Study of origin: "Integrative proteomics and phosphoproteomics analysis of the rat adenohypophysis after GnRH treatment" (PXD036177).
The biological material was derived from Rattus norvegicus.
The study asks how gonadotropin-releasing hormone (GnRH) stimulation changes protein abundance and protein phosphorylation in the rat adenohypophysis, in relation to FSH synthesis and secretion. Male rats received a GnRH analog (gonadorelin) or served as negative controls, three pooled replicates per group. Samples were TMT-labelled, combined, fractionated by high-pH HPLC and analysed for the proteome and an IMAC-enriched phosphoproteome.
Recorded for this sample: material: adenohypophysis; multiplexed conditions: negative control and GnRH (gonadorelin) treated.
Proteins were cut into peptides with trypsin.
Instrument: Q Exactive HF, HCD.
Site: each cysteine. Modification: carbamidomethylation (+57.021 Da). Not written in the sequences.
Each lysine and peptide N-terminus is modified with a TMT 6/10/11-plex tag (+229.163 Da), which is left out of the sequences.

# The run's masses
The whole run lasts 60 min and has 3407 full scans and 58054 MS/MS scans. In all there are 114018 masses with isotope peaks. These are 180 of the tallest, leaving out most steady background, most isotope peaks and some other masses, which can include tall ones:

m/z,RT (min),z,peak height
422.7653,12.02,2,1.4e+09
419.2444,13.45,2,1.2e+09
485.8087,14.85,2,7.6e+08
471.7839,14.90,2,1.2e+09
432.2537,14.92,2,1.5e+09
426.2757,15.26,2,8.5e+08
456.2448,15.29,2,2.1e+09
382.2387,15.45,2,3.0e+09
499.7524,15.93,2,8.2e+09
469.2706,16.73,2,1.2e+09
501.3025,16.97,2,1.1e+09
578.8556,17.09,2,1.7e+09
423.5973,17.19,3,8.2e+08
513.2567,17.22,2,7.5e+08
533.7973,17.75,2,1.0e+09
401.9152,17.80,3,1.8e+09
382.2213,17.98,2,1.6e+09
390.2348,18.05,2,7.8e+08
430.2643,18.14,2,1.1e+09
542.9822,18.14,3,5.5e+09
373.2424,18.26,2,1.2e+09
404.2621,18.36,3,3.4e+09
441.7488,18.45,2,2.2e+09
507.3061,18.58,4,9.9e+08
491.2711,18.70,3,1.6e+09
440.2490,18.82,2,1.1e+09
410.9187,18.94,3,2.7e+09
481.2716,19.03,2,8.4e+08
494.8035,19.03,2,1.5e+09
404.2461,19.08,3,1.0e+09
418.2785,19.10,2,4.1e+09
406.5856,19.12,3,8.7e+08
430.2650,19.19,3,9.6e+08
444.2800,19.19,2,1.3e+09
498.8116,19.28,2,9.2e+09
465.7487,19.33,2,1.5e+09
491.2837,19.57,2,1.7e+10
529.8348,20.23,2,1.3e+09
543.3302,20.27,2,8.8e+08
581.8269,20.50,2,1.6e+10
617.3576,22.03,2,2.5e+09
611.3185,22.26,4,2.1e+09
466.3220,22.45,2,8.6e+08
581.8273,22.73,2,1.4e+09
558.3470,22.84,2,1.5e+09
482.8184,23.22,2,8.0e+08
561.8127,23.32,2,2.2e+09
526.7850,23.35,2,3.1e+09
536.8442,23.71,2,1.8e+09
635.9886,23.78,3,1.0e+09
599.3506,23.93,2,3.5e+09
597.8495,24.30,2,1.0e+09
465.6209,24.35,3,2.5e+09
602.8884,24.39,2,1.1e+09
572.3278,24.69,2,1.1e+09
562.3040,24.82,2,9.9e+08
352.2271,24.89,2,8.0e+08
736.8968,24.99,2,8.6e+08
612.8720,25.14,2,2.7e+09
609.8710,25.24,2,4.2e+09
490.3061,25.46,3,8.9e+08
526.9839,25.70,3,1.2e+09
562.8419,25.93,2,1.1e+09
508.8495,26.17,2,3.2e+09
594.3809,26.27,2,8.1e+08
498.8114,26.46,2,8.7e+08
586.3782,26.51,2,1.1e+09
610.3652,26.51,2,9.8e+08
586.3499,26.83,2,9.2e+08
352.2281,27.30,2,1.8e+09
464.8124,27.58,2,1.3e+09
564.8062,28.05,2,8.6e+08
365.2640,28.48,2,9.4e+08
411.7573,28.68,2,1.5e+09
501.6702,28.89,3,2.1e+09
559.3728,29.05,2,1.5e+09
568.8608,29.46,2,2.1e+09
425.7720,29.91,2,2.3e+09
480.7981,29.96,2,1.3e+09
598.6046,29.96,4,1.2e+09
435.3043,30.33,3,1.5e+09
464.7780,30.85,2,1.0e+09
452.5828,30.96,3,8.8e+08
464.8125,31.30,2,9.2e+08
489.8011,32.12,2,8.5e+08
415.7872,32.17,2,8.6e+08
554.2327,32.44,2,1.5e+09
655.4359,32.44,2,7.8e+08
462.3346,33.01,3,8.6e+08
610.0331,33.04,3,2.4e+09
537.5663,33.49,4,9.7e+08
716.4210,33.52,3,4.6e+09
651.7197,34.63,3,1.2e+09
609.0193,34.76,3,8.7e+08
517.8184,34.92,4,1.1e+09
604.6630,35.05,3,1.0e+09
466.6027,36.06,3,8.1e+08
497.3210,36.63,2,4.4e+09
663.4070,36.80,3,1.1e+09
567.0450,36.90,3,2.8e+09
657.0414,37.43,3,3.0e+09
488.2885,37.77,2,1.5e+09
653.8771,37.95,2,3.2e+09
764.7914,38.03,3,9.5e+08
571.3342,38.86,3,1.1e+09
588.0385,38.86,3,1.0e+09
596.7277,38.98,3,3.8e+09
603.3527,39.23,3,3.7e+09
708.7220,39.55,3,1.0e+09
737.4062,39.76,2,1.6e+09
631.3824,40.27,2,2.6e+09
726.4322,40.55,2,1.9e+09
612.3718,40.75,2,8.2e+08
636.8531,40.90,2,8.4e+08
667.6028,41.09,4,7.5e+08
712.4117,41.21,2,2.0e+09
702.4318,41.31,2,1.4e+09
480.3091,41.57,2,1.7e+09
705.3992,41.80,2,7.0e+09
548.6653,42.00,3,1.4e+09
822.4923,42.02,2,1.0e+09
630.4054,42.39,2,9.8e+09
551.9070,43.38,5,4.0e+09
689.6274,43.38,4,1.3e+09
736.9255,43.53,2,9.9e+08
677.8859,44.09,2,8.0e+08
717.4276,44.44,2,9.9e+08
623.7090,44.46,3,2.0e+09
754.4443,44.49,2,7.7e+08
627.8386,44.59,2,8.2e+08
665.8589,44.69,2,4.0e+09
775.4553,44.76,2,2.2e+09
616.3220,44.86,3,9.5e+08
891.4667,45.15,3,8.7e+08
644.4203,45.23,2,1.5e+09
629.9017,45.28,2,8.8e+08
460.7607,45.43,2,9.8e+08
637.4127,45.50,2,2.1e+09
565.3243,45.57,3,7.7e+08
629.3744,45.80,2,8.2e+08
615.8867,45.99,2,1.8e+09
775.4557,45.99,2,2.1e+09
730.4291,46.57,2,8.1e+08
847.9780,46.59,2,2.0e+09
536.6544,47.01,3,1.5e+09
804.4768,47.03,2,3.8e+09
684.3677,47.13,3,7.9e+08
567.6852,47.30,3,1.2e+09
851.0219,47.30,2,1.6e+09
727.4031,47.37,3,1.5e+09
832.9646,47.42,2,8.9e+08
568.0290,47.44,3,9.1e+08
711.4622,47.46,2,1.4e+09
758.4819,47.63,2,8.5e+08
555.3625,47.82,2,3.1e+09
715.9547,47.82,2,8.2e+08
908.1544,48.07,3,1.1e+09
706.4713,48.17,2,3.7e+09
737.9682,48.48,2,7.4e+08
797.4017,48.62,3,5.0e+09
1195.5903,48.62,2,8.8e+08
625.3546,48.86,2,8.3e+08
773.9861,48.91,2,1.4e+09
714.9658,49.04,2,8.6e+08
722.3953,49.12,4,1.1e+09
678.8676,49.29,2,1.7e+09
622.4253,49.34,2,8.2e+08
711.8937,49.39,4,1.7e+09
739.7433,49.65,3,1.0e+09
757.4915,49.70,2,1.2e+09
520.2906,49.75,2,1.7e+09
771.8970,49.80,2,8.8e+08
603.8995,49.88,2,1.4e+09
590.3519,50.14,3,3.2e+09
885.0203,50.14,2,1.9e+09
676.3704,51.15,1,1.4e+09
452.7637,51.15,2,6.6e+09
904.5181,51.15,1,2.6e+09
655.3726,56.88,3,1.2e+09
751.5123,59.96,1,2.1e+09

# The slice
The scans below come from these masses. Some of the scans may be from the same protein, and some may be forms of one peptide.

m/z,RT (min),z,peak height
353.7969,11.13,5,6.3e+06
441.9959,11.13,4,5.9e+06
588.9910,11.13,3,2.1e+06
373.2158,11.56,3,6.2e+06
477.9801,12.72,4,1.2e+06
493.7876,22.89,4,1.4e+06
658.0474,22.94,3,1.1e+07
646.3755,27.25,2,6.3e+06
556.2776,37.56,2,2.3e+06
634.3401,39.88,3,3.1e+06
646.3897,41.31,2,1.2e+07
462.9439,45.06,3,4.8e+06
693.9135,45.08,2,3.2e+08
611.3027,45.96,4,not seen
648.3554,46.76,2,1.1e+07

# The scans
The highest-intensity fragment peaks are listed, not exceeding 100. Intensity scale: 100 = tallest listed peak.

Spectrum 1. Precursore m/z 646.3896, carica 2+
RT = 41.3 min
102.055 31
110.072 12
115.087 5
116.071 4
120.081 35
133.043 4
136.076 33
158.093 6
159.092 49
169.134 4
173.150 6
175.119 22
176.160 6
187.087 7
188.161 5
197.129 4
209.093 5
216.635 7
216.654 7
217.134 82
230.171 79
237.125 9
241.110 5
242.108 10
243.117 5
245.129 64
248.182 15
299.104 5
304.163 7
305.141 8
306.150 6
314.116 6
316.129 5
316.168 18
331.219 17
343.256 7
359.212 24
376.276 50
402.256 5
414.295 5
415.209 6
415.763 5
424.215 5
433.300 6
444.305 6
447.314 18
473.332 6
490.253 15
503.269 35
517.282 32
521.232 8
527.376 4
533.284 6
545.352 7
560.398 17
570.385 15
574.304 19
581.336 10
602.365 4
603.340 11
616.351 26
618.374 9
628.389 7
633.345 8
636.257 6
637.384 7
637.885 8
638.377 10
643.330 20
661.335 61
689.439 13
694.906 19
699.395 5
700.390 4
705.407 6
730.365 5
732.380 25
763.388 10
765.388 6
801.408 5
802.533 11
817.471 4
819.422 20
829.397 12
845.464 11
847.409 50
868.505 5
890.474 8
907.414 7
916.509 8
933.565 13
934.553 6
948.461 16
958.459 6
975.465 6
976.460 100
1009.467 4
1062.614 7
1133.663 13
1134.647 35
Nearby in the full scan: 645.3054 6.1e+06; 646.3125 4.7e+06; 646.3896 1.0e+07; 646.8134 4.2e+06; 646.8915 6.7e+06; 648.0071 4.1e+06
Candidates, best first:
1. EMLELAK (0.99)
Protein: Proteasome (Prosome, macropain) 26S subunit, non-ATPase, 14 (Psmd14, A0A0G2JZJ1)
Peak identities: 376.276: y1 | 447.314: y2 | 560.398: y3 | 689.439: y4 | 802.533: y5 | 933.565: y6 | 359.212: b1 | 490.253: b2 | 603.340: b3 | 732.380: b4 | 845.464: b5 | 916.509: b6 | 331.219: a1 | 817.471: a5 | 637.384: prec-H2O 2+ | 637.885: prec-NH3 2+ | 102.055: imm. E | 230.171: tag ion
Likely also present: GTDIM(+15.99)YTGTLDCWR (3+), giving 175.119: y1 | 503.269: b3 | 521.232: y3 | 616.351: b4 | 636.257: y4 | 763.388: b5 | 907.414: y7

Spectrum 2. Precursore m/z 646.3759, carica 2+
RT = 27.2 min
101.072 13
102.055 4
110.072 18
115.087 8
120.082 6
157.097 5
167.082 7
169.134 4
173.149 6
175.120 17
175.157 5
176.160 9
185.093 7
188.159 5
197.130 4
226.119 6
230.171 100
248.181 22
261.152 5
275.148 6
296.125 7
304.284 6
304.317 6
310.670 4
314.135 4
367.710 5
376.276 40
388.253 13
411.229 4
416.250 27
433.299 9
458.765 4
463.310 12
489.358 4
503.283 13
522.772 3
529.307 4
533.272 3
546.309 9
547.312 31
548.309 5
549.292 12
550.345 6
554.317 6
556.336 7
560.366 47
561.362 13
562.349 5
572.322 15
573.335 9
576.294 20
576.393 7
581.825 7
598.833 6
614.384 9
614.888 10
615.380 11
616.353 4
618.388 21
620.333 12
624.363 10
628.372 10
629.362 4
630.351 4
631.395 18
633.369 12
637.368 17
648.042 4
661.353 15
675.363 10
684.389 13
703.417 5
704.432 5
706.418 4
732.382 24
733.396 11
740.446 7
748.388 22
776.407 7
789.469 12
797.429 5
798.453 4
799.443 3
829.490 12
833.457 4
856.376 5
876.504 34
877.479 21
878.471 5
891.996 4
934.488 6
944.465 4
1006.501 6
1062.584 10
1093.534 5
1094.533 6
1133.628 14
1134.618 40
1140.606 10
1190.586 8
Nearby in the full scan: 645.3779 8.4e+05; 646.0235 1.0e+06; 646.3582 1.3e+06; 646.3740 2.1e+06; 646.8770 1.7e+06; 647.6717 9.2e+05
Candidates, best first:
1. WSGTAPSK (0.99)
Protein: Double-strand break repair protein MRE11 (Mre11, Q9JIM0)
Peak identities: 376.276: y1 | 463.310: y2 | 560.366: y3 | 631.395: y4 | 789.469: y6 | 876.504: y7 | 416.250: b1 | 503.283: b2 | 661.353: b4 | 732.382: b5 | 388.253: a1 | 637.368: prec-H2O 2+ | 230.171: tag ion

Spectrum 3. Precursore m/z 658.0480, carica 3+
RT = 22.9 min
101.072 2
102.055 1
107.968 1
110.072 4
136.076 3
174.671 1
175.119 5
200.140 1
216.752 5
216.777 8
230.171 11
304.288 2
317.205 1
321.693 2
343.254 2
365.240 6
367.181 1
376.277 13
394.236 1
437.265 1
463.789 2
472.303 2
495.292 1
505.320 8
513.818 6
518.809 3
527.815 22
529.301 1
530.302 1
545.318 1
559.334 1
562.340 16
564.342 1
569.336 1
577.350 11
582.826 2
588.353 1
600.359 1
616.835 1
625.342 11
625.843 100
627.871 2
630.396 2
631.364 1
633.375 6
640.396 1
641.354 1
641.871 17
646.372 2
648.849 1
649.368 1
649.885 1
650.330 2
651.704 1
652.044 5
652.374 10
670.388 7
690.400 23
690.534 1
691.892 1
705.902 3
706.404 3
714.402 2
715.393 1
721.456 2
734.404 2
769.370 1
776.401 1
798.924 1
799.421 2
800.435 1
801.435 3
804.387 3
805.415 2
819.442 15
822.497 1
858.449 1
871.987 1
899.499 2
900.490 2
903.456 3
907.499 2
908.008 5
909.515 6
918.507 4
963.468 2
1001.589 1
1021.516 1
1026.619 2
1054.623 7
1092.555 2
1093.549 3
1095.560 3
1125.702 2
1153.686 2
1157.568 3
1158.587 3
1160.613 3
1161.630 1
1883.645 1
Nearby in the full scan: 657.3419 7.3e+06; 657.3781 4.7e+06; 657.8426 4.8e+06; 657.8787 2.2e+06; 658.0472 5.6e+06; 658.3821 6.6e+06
Candidates, best first:
1. LRPAATSQVEGAGEK (0.99)
Protein: Zinc finger protein 512 (Zfp512, A0A8I6A0X6)
Peak identities: 376.277: y1 | 505.320: y2 | 562.340: y3 | 633.375: y4 | 690.400: y5 | 819.442: y6 | 918.507: y7 | 343.254: b1 | 463.789: b7 2+ | 1054.623: b8 | 527.815: b8 2+ | 1153.686: b9 | 577.350: b9 2+ | 641.871: b10 2+ | 670.388: b11 2+ | 705.902: b12 2+ | 734.404: b13 2+ | 798.924: b14 2+ | 545.318: y3-NH3 | 801.435: y6-H2O | 900.490: y7-H2O | 721.456: b5-NH3 | 822.497: b6-NH3 | 518.809: b8-H2O 2+ | 1125.702: a9 | 652.044: prec-H2O 3+ | 652.374: prec-NH3 3+ | 101.072: imm. Q | 102.055: imm. E | 230.171: tag ion | 706.404: b12 2+ iso1 | 799.421: b14 2+ iso1

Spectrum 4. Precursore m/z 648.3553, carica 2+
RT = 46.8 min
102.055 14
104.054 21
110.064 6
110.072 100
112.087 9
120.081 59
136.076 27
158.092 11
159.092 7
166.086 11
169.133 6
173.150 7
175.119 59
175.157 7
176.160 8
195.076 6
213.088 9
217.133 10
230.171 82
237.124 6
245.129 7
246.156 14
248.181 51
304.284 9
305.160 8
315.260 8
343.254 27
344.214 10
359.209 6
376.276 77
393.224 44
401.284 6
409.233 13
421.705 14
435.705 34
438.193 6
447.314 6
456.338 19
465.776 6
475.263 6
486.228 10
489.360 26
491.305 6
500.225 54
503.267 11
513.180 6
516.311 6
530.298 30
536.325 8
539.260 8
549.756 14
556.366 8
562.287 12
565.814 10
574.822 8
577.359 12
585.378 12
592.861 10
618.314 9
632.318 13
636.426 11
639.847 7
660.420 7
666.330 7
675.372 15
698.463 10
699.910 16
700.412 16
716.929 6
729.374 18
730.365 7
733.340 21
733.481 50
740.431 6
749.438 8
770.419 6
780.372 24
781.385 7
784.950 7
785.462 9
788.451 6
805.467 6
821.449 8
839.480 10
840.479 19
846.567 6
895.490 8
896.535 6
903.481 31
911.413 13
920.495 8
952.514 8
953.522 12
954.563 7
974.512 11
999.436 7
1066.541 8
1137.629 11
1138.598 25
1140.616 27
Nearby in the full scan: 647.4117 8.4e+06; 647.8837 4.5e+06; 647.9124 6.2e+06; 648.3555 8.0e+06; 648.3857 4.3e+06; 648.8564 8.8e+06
Candidates, best first:
1. NMSIIDAFR (0.99)
Protein: Double-strand break repair protein MRE11 (Mre11, Q9JIM0)
Peak identities: 175.119: y1 | 393.224: y3 | 821.449: y7 | 344.214: b1 | 562.287: b3 | 675.372: b4 | 788.451: b5 | 903.481: b6 | 974.512: b7 | 158.092: y1-NH3 | 305.160: y2-NH3 | 639.847: prec-NH3 2+ | 104.054: imm. M | 112.087: imm. R-NH3 | 120.081: imm. F | 230.171: tag ion

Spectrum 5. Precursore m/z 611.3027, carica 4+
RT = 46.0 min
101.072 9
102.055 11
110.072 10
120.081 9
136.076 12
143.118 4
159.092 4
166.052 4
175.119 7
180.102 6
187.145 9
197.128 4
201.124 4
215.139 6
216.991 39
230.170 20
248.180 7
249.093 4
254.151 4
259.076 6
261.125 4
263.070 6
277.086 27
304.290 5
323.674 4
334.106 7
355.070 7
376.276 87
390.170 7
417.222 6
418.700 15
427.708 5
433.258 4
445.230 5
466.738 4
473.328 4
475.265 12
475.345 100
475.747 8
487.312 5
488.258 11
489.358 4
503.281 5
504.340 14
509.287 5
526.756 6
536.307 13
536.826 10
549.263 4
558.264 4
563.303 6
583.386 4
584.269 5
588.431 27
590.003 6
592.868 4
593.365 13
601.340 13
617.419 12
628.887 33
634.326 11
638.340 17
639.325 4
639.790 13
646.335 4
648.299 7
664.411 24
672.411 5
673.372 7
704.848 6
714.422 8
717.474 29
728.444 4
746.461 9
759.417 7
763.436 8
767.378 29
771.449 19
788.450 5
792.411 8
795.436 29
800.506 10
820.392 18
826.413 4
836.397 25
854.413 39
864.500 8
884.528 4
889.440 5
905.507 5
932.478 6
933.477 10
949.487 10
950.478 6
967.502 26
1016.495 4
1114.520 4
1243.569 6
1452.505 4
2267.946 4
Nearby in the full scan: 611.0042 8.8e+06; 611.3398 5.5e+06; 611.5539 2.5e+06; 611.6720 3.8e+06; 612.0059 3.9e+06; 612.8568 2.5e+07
Candidates, best first:
1. SWMEGLTLQDYSEHCK (0.99)
Protein: Proteasome (Prosome, macropain) 26S subunit, non-ATPase, 14 (Psmd14, A0A0G2JZJ1)
Peak identities: 376.276: y1 | 536.307: y2 | 673.372: y3 | 889.440: y5 | 445.230: y5 2+ | 526.756: y6 2+ | 584.269: y7 2+ | 648.299: y8 2+ | 704.848: y9 2+ | 503.281: b2 | 634.326: b3 | 820.392: b5 | 933.477: b6 | 639.790: y8-NH3 2+ | 1016.495: b7-H2O | 101.072: imm. Q | 102.055: imm. E | 110.072: imm. H | 136.076: imm. Y | 159.092: imm. W | 230.170: tag ion

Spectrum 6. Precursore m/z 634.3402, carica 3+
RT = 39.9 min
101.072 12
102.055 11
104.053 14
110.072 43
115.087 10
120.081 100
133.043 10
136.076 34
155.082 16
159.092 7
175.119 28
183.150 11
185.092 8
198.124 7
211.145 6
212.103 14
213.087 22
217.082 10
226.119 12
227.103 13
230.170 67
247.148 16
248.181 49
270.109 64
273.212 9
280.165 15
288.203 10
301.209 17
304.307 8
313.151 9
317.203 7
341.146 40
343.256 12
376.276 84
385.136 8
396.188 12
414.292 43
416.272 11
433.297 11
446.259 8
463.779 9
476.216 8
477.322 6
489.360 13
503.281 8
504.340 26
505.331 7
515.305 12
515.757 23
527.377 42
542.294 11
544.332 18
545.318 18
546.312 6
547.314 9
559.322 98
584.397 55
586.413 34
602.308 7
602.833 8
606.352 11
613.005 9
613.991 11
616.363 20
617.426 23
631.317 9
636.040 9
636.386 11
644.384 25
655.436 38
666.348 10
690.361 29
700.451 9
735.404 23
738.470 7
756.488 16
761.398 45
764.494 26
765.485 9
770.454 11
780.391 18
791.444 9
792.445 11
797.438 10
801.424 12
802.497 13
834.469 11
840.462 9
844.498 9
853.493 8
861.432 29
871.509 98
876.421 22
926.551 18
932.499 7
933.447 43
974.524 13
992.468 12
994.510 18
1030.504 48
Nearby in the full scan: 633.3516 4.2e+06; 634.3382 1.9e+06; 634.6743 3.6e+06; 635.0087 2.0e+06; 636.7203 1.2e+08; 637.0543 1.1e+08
Candidates, best first:
1. ALIGATDPGDAMP(+15.99)GTIR (0.95)
Protein: Nucleoside diphosphate kinase (Nme3, A6HCY6)
Peak identities: 175.119: y1 | 288.203: y2 | 559.322: y5 | 280.165: y5 2+ | 690.361: y6 | 761.398: y7 | 876.421: y8 | 933.447: y9 | 1030.504: y10 | 515.757: y10 2+ | 301.209: b1 | 414.292: b2 | 527.377: b3 | 584.397: b4 | 655.436: b5 | 756.488: b6 | 871.509: b7 | 542.294: y5-NH3 | 738.470: b6-H2O | 853.493: b7-H2O | 273.212: a1 | 270.109: int. DPG | 341.146: int. PGDA | 385.136: int. DPGD | 104.053: imm. M | 230.170: tag ion
Likely also present: VM(+15.99)AAENIPENPLK (3+), giving 376.276: y1 | 489.360: y2 | 547.314: b3 | 586.413: y3 | 861.432: b6 | 926.551: y6 | 974.524: b7

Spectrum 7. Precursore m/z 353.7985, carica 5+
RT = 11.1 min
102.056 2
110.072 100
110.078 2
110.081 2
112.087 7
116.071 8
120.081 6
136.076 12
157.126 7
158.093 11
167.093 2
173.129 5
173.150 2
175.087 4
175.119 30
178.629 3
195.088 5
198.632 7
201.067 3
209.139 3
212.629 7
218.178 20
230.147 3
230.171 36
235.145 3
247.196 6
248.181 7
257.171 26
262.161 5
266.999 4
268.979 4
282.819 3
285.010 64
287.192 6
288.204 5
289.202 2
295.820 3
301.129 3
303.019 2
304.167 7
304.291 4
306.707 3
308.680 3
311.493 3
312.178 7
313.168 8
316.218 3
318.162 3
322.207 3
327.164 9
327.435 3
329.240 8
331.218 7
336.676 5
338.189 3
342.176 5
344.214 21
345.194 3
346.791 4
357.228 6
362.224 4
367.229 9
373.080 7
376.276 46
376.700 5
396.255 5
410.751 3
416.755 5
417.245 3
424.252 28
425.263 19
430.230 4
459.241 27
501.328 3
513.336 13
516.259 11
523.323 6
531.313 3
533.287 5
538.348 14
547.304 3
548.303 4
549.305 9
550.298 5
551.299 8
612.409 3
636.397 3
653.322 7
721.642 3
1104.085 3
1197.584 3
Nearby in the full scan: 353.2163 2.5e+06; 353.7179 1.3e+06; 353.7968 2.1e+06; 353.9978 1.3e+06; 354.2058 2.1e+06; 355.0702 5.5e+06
Candidates, best first:
1. NDGHVYHTVHK (0.99)
Protein: Sodium-dependent phosphate transporter 2 (Slc20a2, Q63488)
Peak identities: 376.276: y1 | 513.336: y2 | 257.171: y2 2+ | 612.409: y3 | 306.707: y3 2+ | 357.228: y4 2+ | 417.245: y8 3+ | 344.214: b1 | 459.241: b2 | 516.259: b3 | 653.322: b4 | 327.164: b4 2+ | 376.700: b5 2+ | 416.755: y5-H2O 2+ | 548.303: y7-NH3 2+ | 318.162: b4-H2O 2+ | 316.218: a1 | 110.072: imm. H | 136.076: imm. Y | 230.171: tag ion

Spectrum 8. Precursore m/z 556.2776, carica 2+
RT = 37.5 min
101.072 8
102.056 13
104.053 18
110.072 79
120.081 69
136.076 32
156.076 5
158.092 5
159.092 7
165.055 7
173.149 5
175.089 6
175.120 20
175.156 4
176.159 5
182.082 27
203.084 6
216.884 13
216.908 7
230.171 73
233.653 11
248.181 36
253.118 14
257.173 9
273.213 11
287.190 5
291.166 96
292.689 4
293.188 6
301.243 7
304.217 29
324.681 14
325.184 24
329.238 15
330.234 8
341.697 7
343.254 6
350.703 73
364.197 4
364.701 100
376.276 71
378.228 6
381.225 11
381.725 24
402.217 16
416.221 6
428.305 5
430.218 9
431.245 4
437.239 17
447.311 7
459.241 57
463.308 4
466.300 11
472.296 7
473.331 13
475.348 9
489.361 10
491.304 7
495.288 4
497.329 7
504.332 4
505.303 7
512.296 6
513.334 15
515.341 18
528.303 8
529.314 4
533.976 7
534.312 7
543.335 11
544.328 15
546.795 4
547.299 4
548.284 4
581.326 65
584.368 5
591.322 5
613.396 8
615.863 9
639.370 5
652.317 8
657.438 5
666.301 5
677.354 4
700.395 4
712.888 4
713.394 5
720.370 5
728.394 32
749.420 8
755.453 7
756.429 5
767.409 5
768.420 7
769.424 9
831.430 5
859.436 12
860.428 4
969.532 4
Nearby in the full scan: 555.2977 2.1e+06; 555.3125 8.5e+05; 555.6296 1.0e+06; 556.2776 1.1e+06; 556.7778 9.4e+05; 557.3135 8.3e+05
Candidates, best first:
1. VHDFMAY (0.95)
Protein: Inhibitor of nuclear factor kappa-B kinase-interacting protein (Ikbip, Q5EAJ6)
Peak identities: 182.082: y1 | 253.118: y2 | 329.238: b1 | 466.300: b2 | 581.326: b3 | 728.394: b4 | 364.701: b4 2+ | 859.436: b5 | 430.218: b5 2+ | 301.243: a1 | 700.395: a4 | 104.053: imm. M | 110.072: imm. H | 120.081: imm. F | 136.076: imm. Y | 230.171: tag ion

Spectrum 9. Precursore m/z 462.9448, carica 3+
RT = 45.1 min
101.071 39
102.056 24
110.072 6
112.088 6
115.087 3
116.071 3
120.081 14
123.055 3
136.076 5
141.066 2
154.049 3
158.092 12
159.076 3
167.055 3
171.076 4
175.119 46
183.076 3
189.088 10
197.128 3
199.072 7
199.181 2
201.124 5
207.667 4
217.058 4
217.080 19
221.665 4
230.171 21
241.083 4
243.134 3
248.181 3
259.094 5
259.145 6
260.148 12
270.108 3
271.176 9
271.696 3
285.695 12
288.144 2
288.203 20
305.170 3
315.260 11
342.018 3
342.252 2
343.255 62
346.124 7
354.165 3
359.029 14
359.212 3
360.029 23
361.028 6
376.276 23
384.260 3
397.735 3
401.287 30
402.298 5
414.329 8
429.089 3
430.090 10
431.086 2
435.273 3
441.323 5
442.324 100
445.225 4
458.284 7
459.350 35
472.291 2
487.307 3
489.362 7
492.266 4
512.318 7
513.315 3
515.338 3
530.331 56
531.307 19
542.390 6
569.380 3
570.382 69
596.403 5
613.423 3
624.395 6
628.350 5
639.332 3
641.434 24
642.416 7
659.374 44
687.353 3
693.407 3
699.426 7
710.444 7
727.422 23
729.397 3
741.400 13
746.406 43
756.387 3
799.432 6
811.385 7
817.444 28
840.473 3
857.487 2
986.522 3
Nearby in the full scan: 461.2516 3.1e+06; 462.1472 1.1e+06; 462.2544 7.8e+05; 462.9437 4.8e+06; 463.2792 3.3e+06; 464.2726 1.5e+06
Candidates, best first:
1. LVQASEELLR (0.99)
Protein: Nucleoside diphosphate kinase (Nme3, A6HCY6)
Peak identities: 175.119: y1 | 288.203: y2 | 401.287: y3 | 530.331: y4 | 659.374: y5 | 746.406: y6 | 817.444: y7 | 343.255: b1 | 442.324: b2 | 570.382: b3 | 857.487: b6 | 158.092: y1-NH3 | 271.176: y2-NH3 | 384.260: y3-NH3 | 512.318: y4-H2O | 799.432: y7-H2O | 624.395: b4-NH3 | 710.444: b5-H2O | 840.473: b6-NH3 | 315.260: a1 | 414.329: a2 | 542.390: a3 | 141.066: int. AS-H2O | 159.076: int. AS | 189.088: int. SE-CO | 199.072: int. SE-H2O | 217.080: int. SE | 241.083: int. EE-H2O | 243.134: int. EL | 259.094: int. EE | 346.124: int. SEE | 101.071: imm. Q | 102.056: imm. E | 112.088: imm. R-NH3 | 230.171: tag ion

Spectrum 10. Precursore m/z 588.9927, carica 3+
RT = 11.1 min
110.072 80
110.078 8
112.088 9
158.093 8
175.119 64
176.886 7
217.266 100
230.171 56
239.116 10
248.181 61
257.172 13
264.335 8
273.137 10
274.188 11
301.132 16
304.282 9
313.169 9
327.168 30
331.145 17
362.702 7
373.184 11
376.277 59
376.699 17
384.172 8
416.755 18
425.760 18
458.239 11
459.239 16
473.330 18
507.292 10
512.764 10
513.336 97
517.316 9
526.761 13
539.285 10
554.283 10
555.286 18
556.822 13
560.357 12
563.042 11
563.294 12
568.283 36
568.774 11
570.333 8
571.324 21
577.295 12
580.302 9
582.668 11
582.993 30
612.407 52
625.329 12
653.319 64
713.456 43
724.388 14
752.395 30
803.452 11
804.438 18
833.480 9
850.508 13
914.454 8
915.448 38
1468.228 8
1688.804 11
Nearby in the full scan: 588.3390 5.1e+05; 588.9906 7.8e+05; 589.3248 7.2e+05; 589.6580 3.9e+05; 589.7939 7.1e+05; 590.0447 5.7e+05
Same neutral mass as scan 7, at another charge and at about the same time. The peaks in common include that scan's b2, b4, b4 2+, b5 2+, y1, y2, y2 2+ and y3.
Candidates, best first:
1. NDGHVYHTVHK (0.99)
Protein: Sodium-dependent phosphate transporter 2 (Slc20a2, Q63488)
Peak identities: 376.277: y1 | 513.336: y2 | 257.172: y2 2+ | 612.407: y3 | 713.456: y4 | 850.508: y5 | 425.760: y5 2+ | 507.292: y6 2+ | 556.822: y7 2+ | 459.239: b2 | 653.319: b4 | 327.168: b4 2+ | 752.395: b5 | 376.699: b5 2+ | 915.448: b6 | 526.761: b7 2+ | 833.480: y5-NH3 | 416.755: y5-H2O 2+ | 568.283: b8-H2O 2+ | 568.774: b8-NH3 2+ | 625.329: a4 | 582.993: prec-H2O 3+ | 239.116: int. HT | 273.137: int. YH-CO | 301.132: int. YH | 110.072: imm. H | 230.171: tag ion

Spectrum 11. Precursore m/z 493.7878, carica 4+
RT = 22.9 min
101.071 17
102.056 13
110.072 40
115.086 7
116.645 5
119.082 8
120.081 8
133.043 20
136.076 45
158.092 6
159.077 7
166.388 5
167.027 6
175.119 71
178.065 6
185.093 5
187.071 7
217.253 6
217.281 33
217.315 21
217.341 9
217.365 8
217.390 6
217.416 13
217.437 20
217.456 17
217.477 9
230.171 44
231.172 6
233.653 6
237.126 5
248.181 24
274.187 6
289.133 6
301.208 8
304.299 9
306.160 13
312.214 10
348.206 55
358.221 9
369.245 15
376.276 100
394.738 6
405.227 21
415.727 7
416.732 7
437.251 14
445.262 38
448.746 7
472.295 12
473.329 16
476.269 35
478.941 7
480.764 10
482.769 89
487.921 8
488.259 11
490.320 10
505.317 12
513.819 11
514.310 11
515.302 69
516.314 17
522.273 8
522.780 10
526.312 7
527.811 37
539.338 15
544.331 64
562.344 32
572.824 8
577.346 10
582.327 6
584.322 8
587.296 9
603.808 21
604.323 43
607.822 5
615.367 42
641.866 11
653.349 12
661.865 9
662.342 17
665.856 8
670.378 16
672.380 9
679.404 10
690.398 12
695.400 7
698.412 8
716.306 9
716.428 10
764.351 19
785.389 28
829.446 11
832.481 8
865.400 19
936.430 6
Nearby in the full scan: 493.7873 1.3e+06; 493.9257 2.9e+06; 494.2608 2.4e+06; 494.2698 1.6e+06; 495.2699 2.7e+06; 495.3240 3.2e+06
The same neutral mass as scan 3, in a different charge state and at about the same time. Recurring here: that scan's b8 2+, b9 2+, b10 2+, b11 2+, y1, y2, y3 and y5.
Candidates, best first:
1. LRPAATSQVEGAGEK (0.99)
Protein: Zinc finger protein 512 (Zfp512, A0A8I6A0X6)
Peak identities: 376.276: y1 | 505.317: y2 | 562.344: y3 | 690.398: y5 | 653.349: y11 2+ | 527.811: b8 2+ | 577.346: b9 2+ | 641.866: b10 2+ | 670.378: b11 2+ | 544.331: y3-H2O | 615.367: y4-H2O | 672.380: y5-H2O | 661.865: b11-NH3 2+ | 101.071: imm. Q | 102.056: imm. E | 230.171: tag ion
Likely also present: AGSVATCQAVMR (3+), giving 175.119: y1 | 306.160: y2 | 405.227: y3 | 445.262: b3 | 604.323: y5 | 764.351: y6 | 865.400: y7

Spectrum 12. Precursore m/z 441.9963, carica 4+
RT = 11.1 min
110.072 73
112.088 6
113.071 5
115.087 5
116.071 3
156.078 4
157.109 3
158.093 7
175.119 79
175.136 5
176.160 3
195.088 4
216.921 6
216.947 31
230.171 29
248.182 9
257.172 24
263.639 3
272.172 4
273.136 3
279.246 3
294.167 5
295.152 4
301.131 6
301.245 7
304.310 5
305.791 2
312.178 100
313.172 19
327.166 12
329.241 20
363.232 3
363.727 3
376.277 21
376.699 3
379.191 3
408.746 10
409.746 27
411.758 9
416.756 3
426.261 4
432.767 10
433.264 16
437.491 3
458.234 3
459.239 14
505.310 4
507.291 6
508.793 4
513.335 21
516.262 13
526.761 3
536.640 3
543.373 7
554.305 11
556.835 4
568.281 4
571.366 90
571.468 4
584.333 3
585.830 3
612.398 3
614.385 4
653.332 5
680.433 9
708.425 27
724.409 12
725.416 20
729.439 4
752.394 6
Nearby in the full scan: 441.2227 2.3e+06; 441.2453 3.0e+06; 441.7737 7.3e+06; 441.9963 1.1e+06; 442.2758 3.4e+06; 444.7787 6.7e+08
Same neutral mass as scan 7, in a different charge state and at about the same time. Recurring here: that scan's b3, b4, b4 2+, b5 2+, y1, y2, y2 2+ and y3.
Candidates, best first:
1. NDGHVYHTVHK (0.99)
Protein: Sodium-dependent phosphate transporter 2 (Slc20a2, Q63488)
Peak identities: 376.277: y1 | 513.335: y2 | 257.172: y2 2+ | 612.398: y3 | 507.291: y6 2+ | 556.835: y7 2+ | 459.239: b2 | 516.262: b3 | 653.332: b4 | 327.166: b4 2+ | 752.394: b5 | 376.699: b5 2+ | 458.234: b6 2+ | 526.761: b7 2+ | 416.756: y5-H2O 2+ | 568.281: b8-H2O 2+ | 437.491: prec-H2O 4+ | 110.072: imm. H | 230.171: tag ion

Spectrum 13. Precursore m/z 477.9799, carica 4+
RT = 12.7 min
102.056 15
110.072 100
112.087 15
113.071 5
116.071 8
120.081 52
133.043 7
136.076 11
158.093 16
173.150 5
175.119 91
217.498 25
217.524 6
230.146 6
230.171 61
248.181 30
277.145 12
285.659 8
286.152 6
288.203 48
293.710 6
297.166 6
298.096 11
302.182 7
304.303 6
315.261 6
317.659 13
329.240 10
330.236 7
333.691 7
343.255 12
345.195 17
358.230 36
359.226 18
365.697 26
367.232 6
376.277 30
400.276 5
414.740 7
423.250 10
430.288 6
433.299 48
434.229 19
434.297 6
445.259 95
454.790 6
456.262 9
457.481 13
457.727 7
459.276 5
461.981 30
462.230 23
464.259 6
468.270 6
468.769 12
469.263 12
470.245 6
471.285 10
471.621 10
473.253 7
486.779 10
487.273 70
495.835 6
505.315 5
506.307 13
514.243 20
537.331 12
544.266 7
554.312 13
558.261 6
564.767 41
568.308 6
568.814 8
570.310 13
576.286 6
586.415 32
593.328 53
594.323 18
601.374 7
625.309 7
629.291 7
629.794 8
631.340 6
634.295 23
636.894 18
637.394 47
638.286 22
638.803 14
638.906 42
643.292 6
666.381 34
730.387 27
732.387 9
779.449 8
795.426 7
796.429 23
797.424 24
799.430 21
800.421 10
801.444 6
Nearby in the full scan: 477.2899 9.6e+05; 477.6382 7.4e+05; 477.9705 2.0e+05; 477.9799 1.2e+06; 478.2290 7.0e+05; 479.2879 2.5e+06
Candidates, best first:
1. QEM(+15.99)FTCHHCGK (0.99)
Protein: Zinc finger protein 512 (Zfp512, A0A8I6A0X6)
Peak identities: 376.277: y1 | 433.299: y2 | 593.328: y3 | 297.166: y3 2+ | 730.387: y4 | 365.697: y4 2+ | 434.229: y5 2+ | 514.243: y6 2+ | 564.767: y7 2+ | 358.230: b1 | 487.273: b2 | 629.291: y8-H2O 2+ | 469.263: b2-H2O | 470.245: b2-NH3 | 570.310: b3-CH4SO | 330.236: a1 | 459.276: a2 | 461.981: prec-CH4SO 4+ | 102.056: imm. E | 110.072: imm. H | 120.081: imm. F | 133.043: imm. C(cam) | 230.171: tag ion | 462.230: prec-CH4SO 4+ iso1 | 629.794: y8-H2O 2+ iso1

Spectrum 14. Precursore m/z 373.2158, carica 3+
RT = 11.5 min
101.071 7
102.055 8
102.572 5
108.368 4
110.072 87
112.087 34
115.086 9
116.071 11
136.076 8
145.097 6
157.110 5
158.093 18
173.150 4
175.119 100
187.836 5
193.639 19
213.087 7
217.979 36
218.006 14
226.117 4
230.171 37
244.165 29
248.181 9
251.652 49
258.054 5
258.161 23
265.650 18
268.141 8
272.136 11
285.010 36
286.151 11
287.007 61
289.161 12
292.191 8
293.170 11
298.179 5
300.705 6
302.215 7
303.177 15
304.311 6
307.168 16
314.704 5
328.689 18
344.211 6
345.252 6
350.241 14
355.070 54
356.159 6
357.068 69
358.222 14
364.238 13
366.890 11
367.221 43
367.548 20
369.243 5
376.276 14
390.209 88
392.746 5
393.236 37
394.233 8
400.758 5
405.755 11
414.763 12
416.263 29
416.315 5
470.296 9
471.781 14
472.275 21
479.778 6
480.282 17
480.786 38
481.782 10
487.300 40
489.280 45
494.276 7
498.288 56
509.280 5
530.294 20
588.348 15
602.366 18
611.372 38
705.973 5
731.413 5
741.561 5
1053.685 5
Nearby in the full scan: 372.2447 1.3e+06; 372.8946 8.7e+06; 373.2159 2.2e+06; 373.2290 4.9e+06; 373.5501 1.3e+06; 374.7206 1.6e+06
Candidates, best first:
1. YHTAIQR (0.99)
Protein: Ladinin 1 (Lad1, G3V779)
Peak identities: 175.119: y1 | 303.177: y2 | 416.263: y3 | 487.300: y4 | 588.348: y5 | 393.236: b1 | 530.294: b2 | 265.650: b2 2+ | 157.110: y1-H2O | 158.093: y1-NH3 | 286.151: y2-NH3 | 307.168: b3-H2O 2+ | 101.071: imm. Q | 110.072: imm. H | 112.087: imm. R-NH3 | 136.076: imm. Y | 230.171: tag ion

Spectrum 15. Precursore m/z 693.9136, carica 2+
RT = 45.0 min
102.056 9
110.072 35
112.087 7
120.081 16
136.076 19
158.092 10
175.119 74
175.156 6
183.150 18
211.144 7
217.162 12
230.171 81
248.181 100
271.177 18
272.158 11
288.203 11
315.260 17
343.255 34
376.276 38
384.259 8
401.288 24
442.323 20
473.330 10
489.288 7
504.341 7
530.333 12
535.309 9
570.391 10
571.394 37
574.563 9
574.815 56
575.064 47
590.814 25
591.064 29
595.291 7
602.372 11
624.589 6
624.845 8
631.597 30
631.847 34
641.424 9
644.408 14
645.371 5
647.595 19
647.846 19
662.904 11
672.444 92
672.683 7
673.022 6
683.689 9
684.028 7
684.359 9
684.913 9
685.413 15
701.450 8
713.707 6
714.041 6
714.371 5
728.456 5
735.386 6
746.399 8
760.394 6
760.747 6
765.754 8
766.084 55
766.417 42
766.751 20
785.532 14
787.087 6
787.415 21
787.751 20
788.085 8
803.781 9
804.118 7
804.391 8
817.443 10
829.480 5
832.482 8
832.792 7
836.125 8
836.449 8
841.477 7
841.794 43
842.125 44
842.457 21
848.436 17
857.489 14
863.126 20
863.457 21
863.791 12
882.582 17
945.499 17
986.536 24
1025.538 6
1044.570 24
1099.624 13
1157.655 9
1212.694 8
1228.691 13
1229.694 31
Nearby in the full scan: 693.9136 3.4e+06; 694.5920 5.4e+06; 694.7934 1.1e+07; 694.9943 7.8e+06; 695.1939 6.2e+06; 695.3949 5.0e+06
The same neutral mass as scan 9, in a different charge state and at about the same time. The peaks in common include that scan's b3, b6, y1, y2, y3, y4, y6 and y7.
Candidates, best first:
1. LVQASEELLR (0.99)
Protein: Nucleoside diphosphate kinase (Nme3, A6HCY6)
Peak identities: 175.119: y1 | 288.203: y2 | 401.288: y3 | 530.333: y4 | 746.399: y6 | 817.443: y7 | 945.499: y8 | 1044.570: y9 | 343.255: b1 | 442.323: b2 | 570.391: b3 | 641.424: b4 | 728.456: b5 | 857.489: b6 | 986.536: b7 | 1099.624: b8 | 1212.694: b9 | 158.092: y1-NH3 | 271.177: y2-NH3 | 384.259: y3-NH3 | 315.260: a1 | 684.913: prec-H2O 2+ | 102.056: imm. E | 112.087: imm. R-NH3 | 230.171: tag ion

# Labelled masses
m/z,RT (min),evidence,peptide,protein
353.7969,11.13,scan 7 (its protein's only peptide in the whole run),NDGHVYHTVHK,Slc20a2 (rests on one peptide)
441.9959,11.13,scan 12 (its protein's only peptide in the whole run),NDGHVYHTVHK,Slc20a2 (rests on one peptide)
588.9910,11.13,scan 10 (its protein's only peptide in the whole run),NDGHVYHTVHK,Slc20a2 (rests on one peptide)
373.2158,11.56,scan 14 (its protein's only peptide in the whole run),YHTAIQR,Lad1 (rests on one peptide)
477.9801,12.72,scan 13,QEM(+15.99)FTCHHCGK,Zfp512
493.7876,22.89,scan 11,LRPAATSQVEGAGEK,Zfp512
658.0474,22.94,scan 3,LRPAATSQVEGAGEK,Zfp512
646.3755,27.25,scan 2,WSGTAPSK,Mre11
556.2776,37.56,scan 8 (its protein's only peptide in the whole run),VHDFMAY,Ikbip (rests on one peptide)
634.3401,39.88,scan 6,ALIGATDPGDAMP(+15.99)GTIR,Nme3
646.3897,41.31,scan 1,EMLELAK,Psmd14
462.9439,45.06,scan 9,LVQASEELLR,Nme3
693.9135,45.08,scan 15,LVQASEELLR,Nme3
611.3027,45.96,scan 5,SWMEGLTLQDYSEHCK,Psmd14
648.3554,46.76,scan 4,NMSIIDAFR,Mre11

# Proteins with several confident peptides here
- Scans 1 and 5: 2 peptides of Proteasome (Prosome, macropain) 26S subunit, non-ATPase, 14 (Psmd14, A0A0G2JZJ1). These scans cover residues 224-239 and 247-253 of its 310 residues.
- Scans 2 and 4: 2 peptides of Double-strand break repair protein MRE11 (Mre11, Q9JIM0). These scans cover residues 616-624 and 664-671 of its 706 residues.
- Scans 3, 11 and 13: 2 peptides of Zinc finger protein 512 (Zfp512, A0A8I6A0X6). These scans cover residues 83-97 and 197-207 of its 562 residues.
- Scans 6, 9 and 15: 2 peptides of Nucleoside diphosphate kinase (Nme3, A6HCY6). These scans cover residues 57-66 and 106-122 of its 169 residues.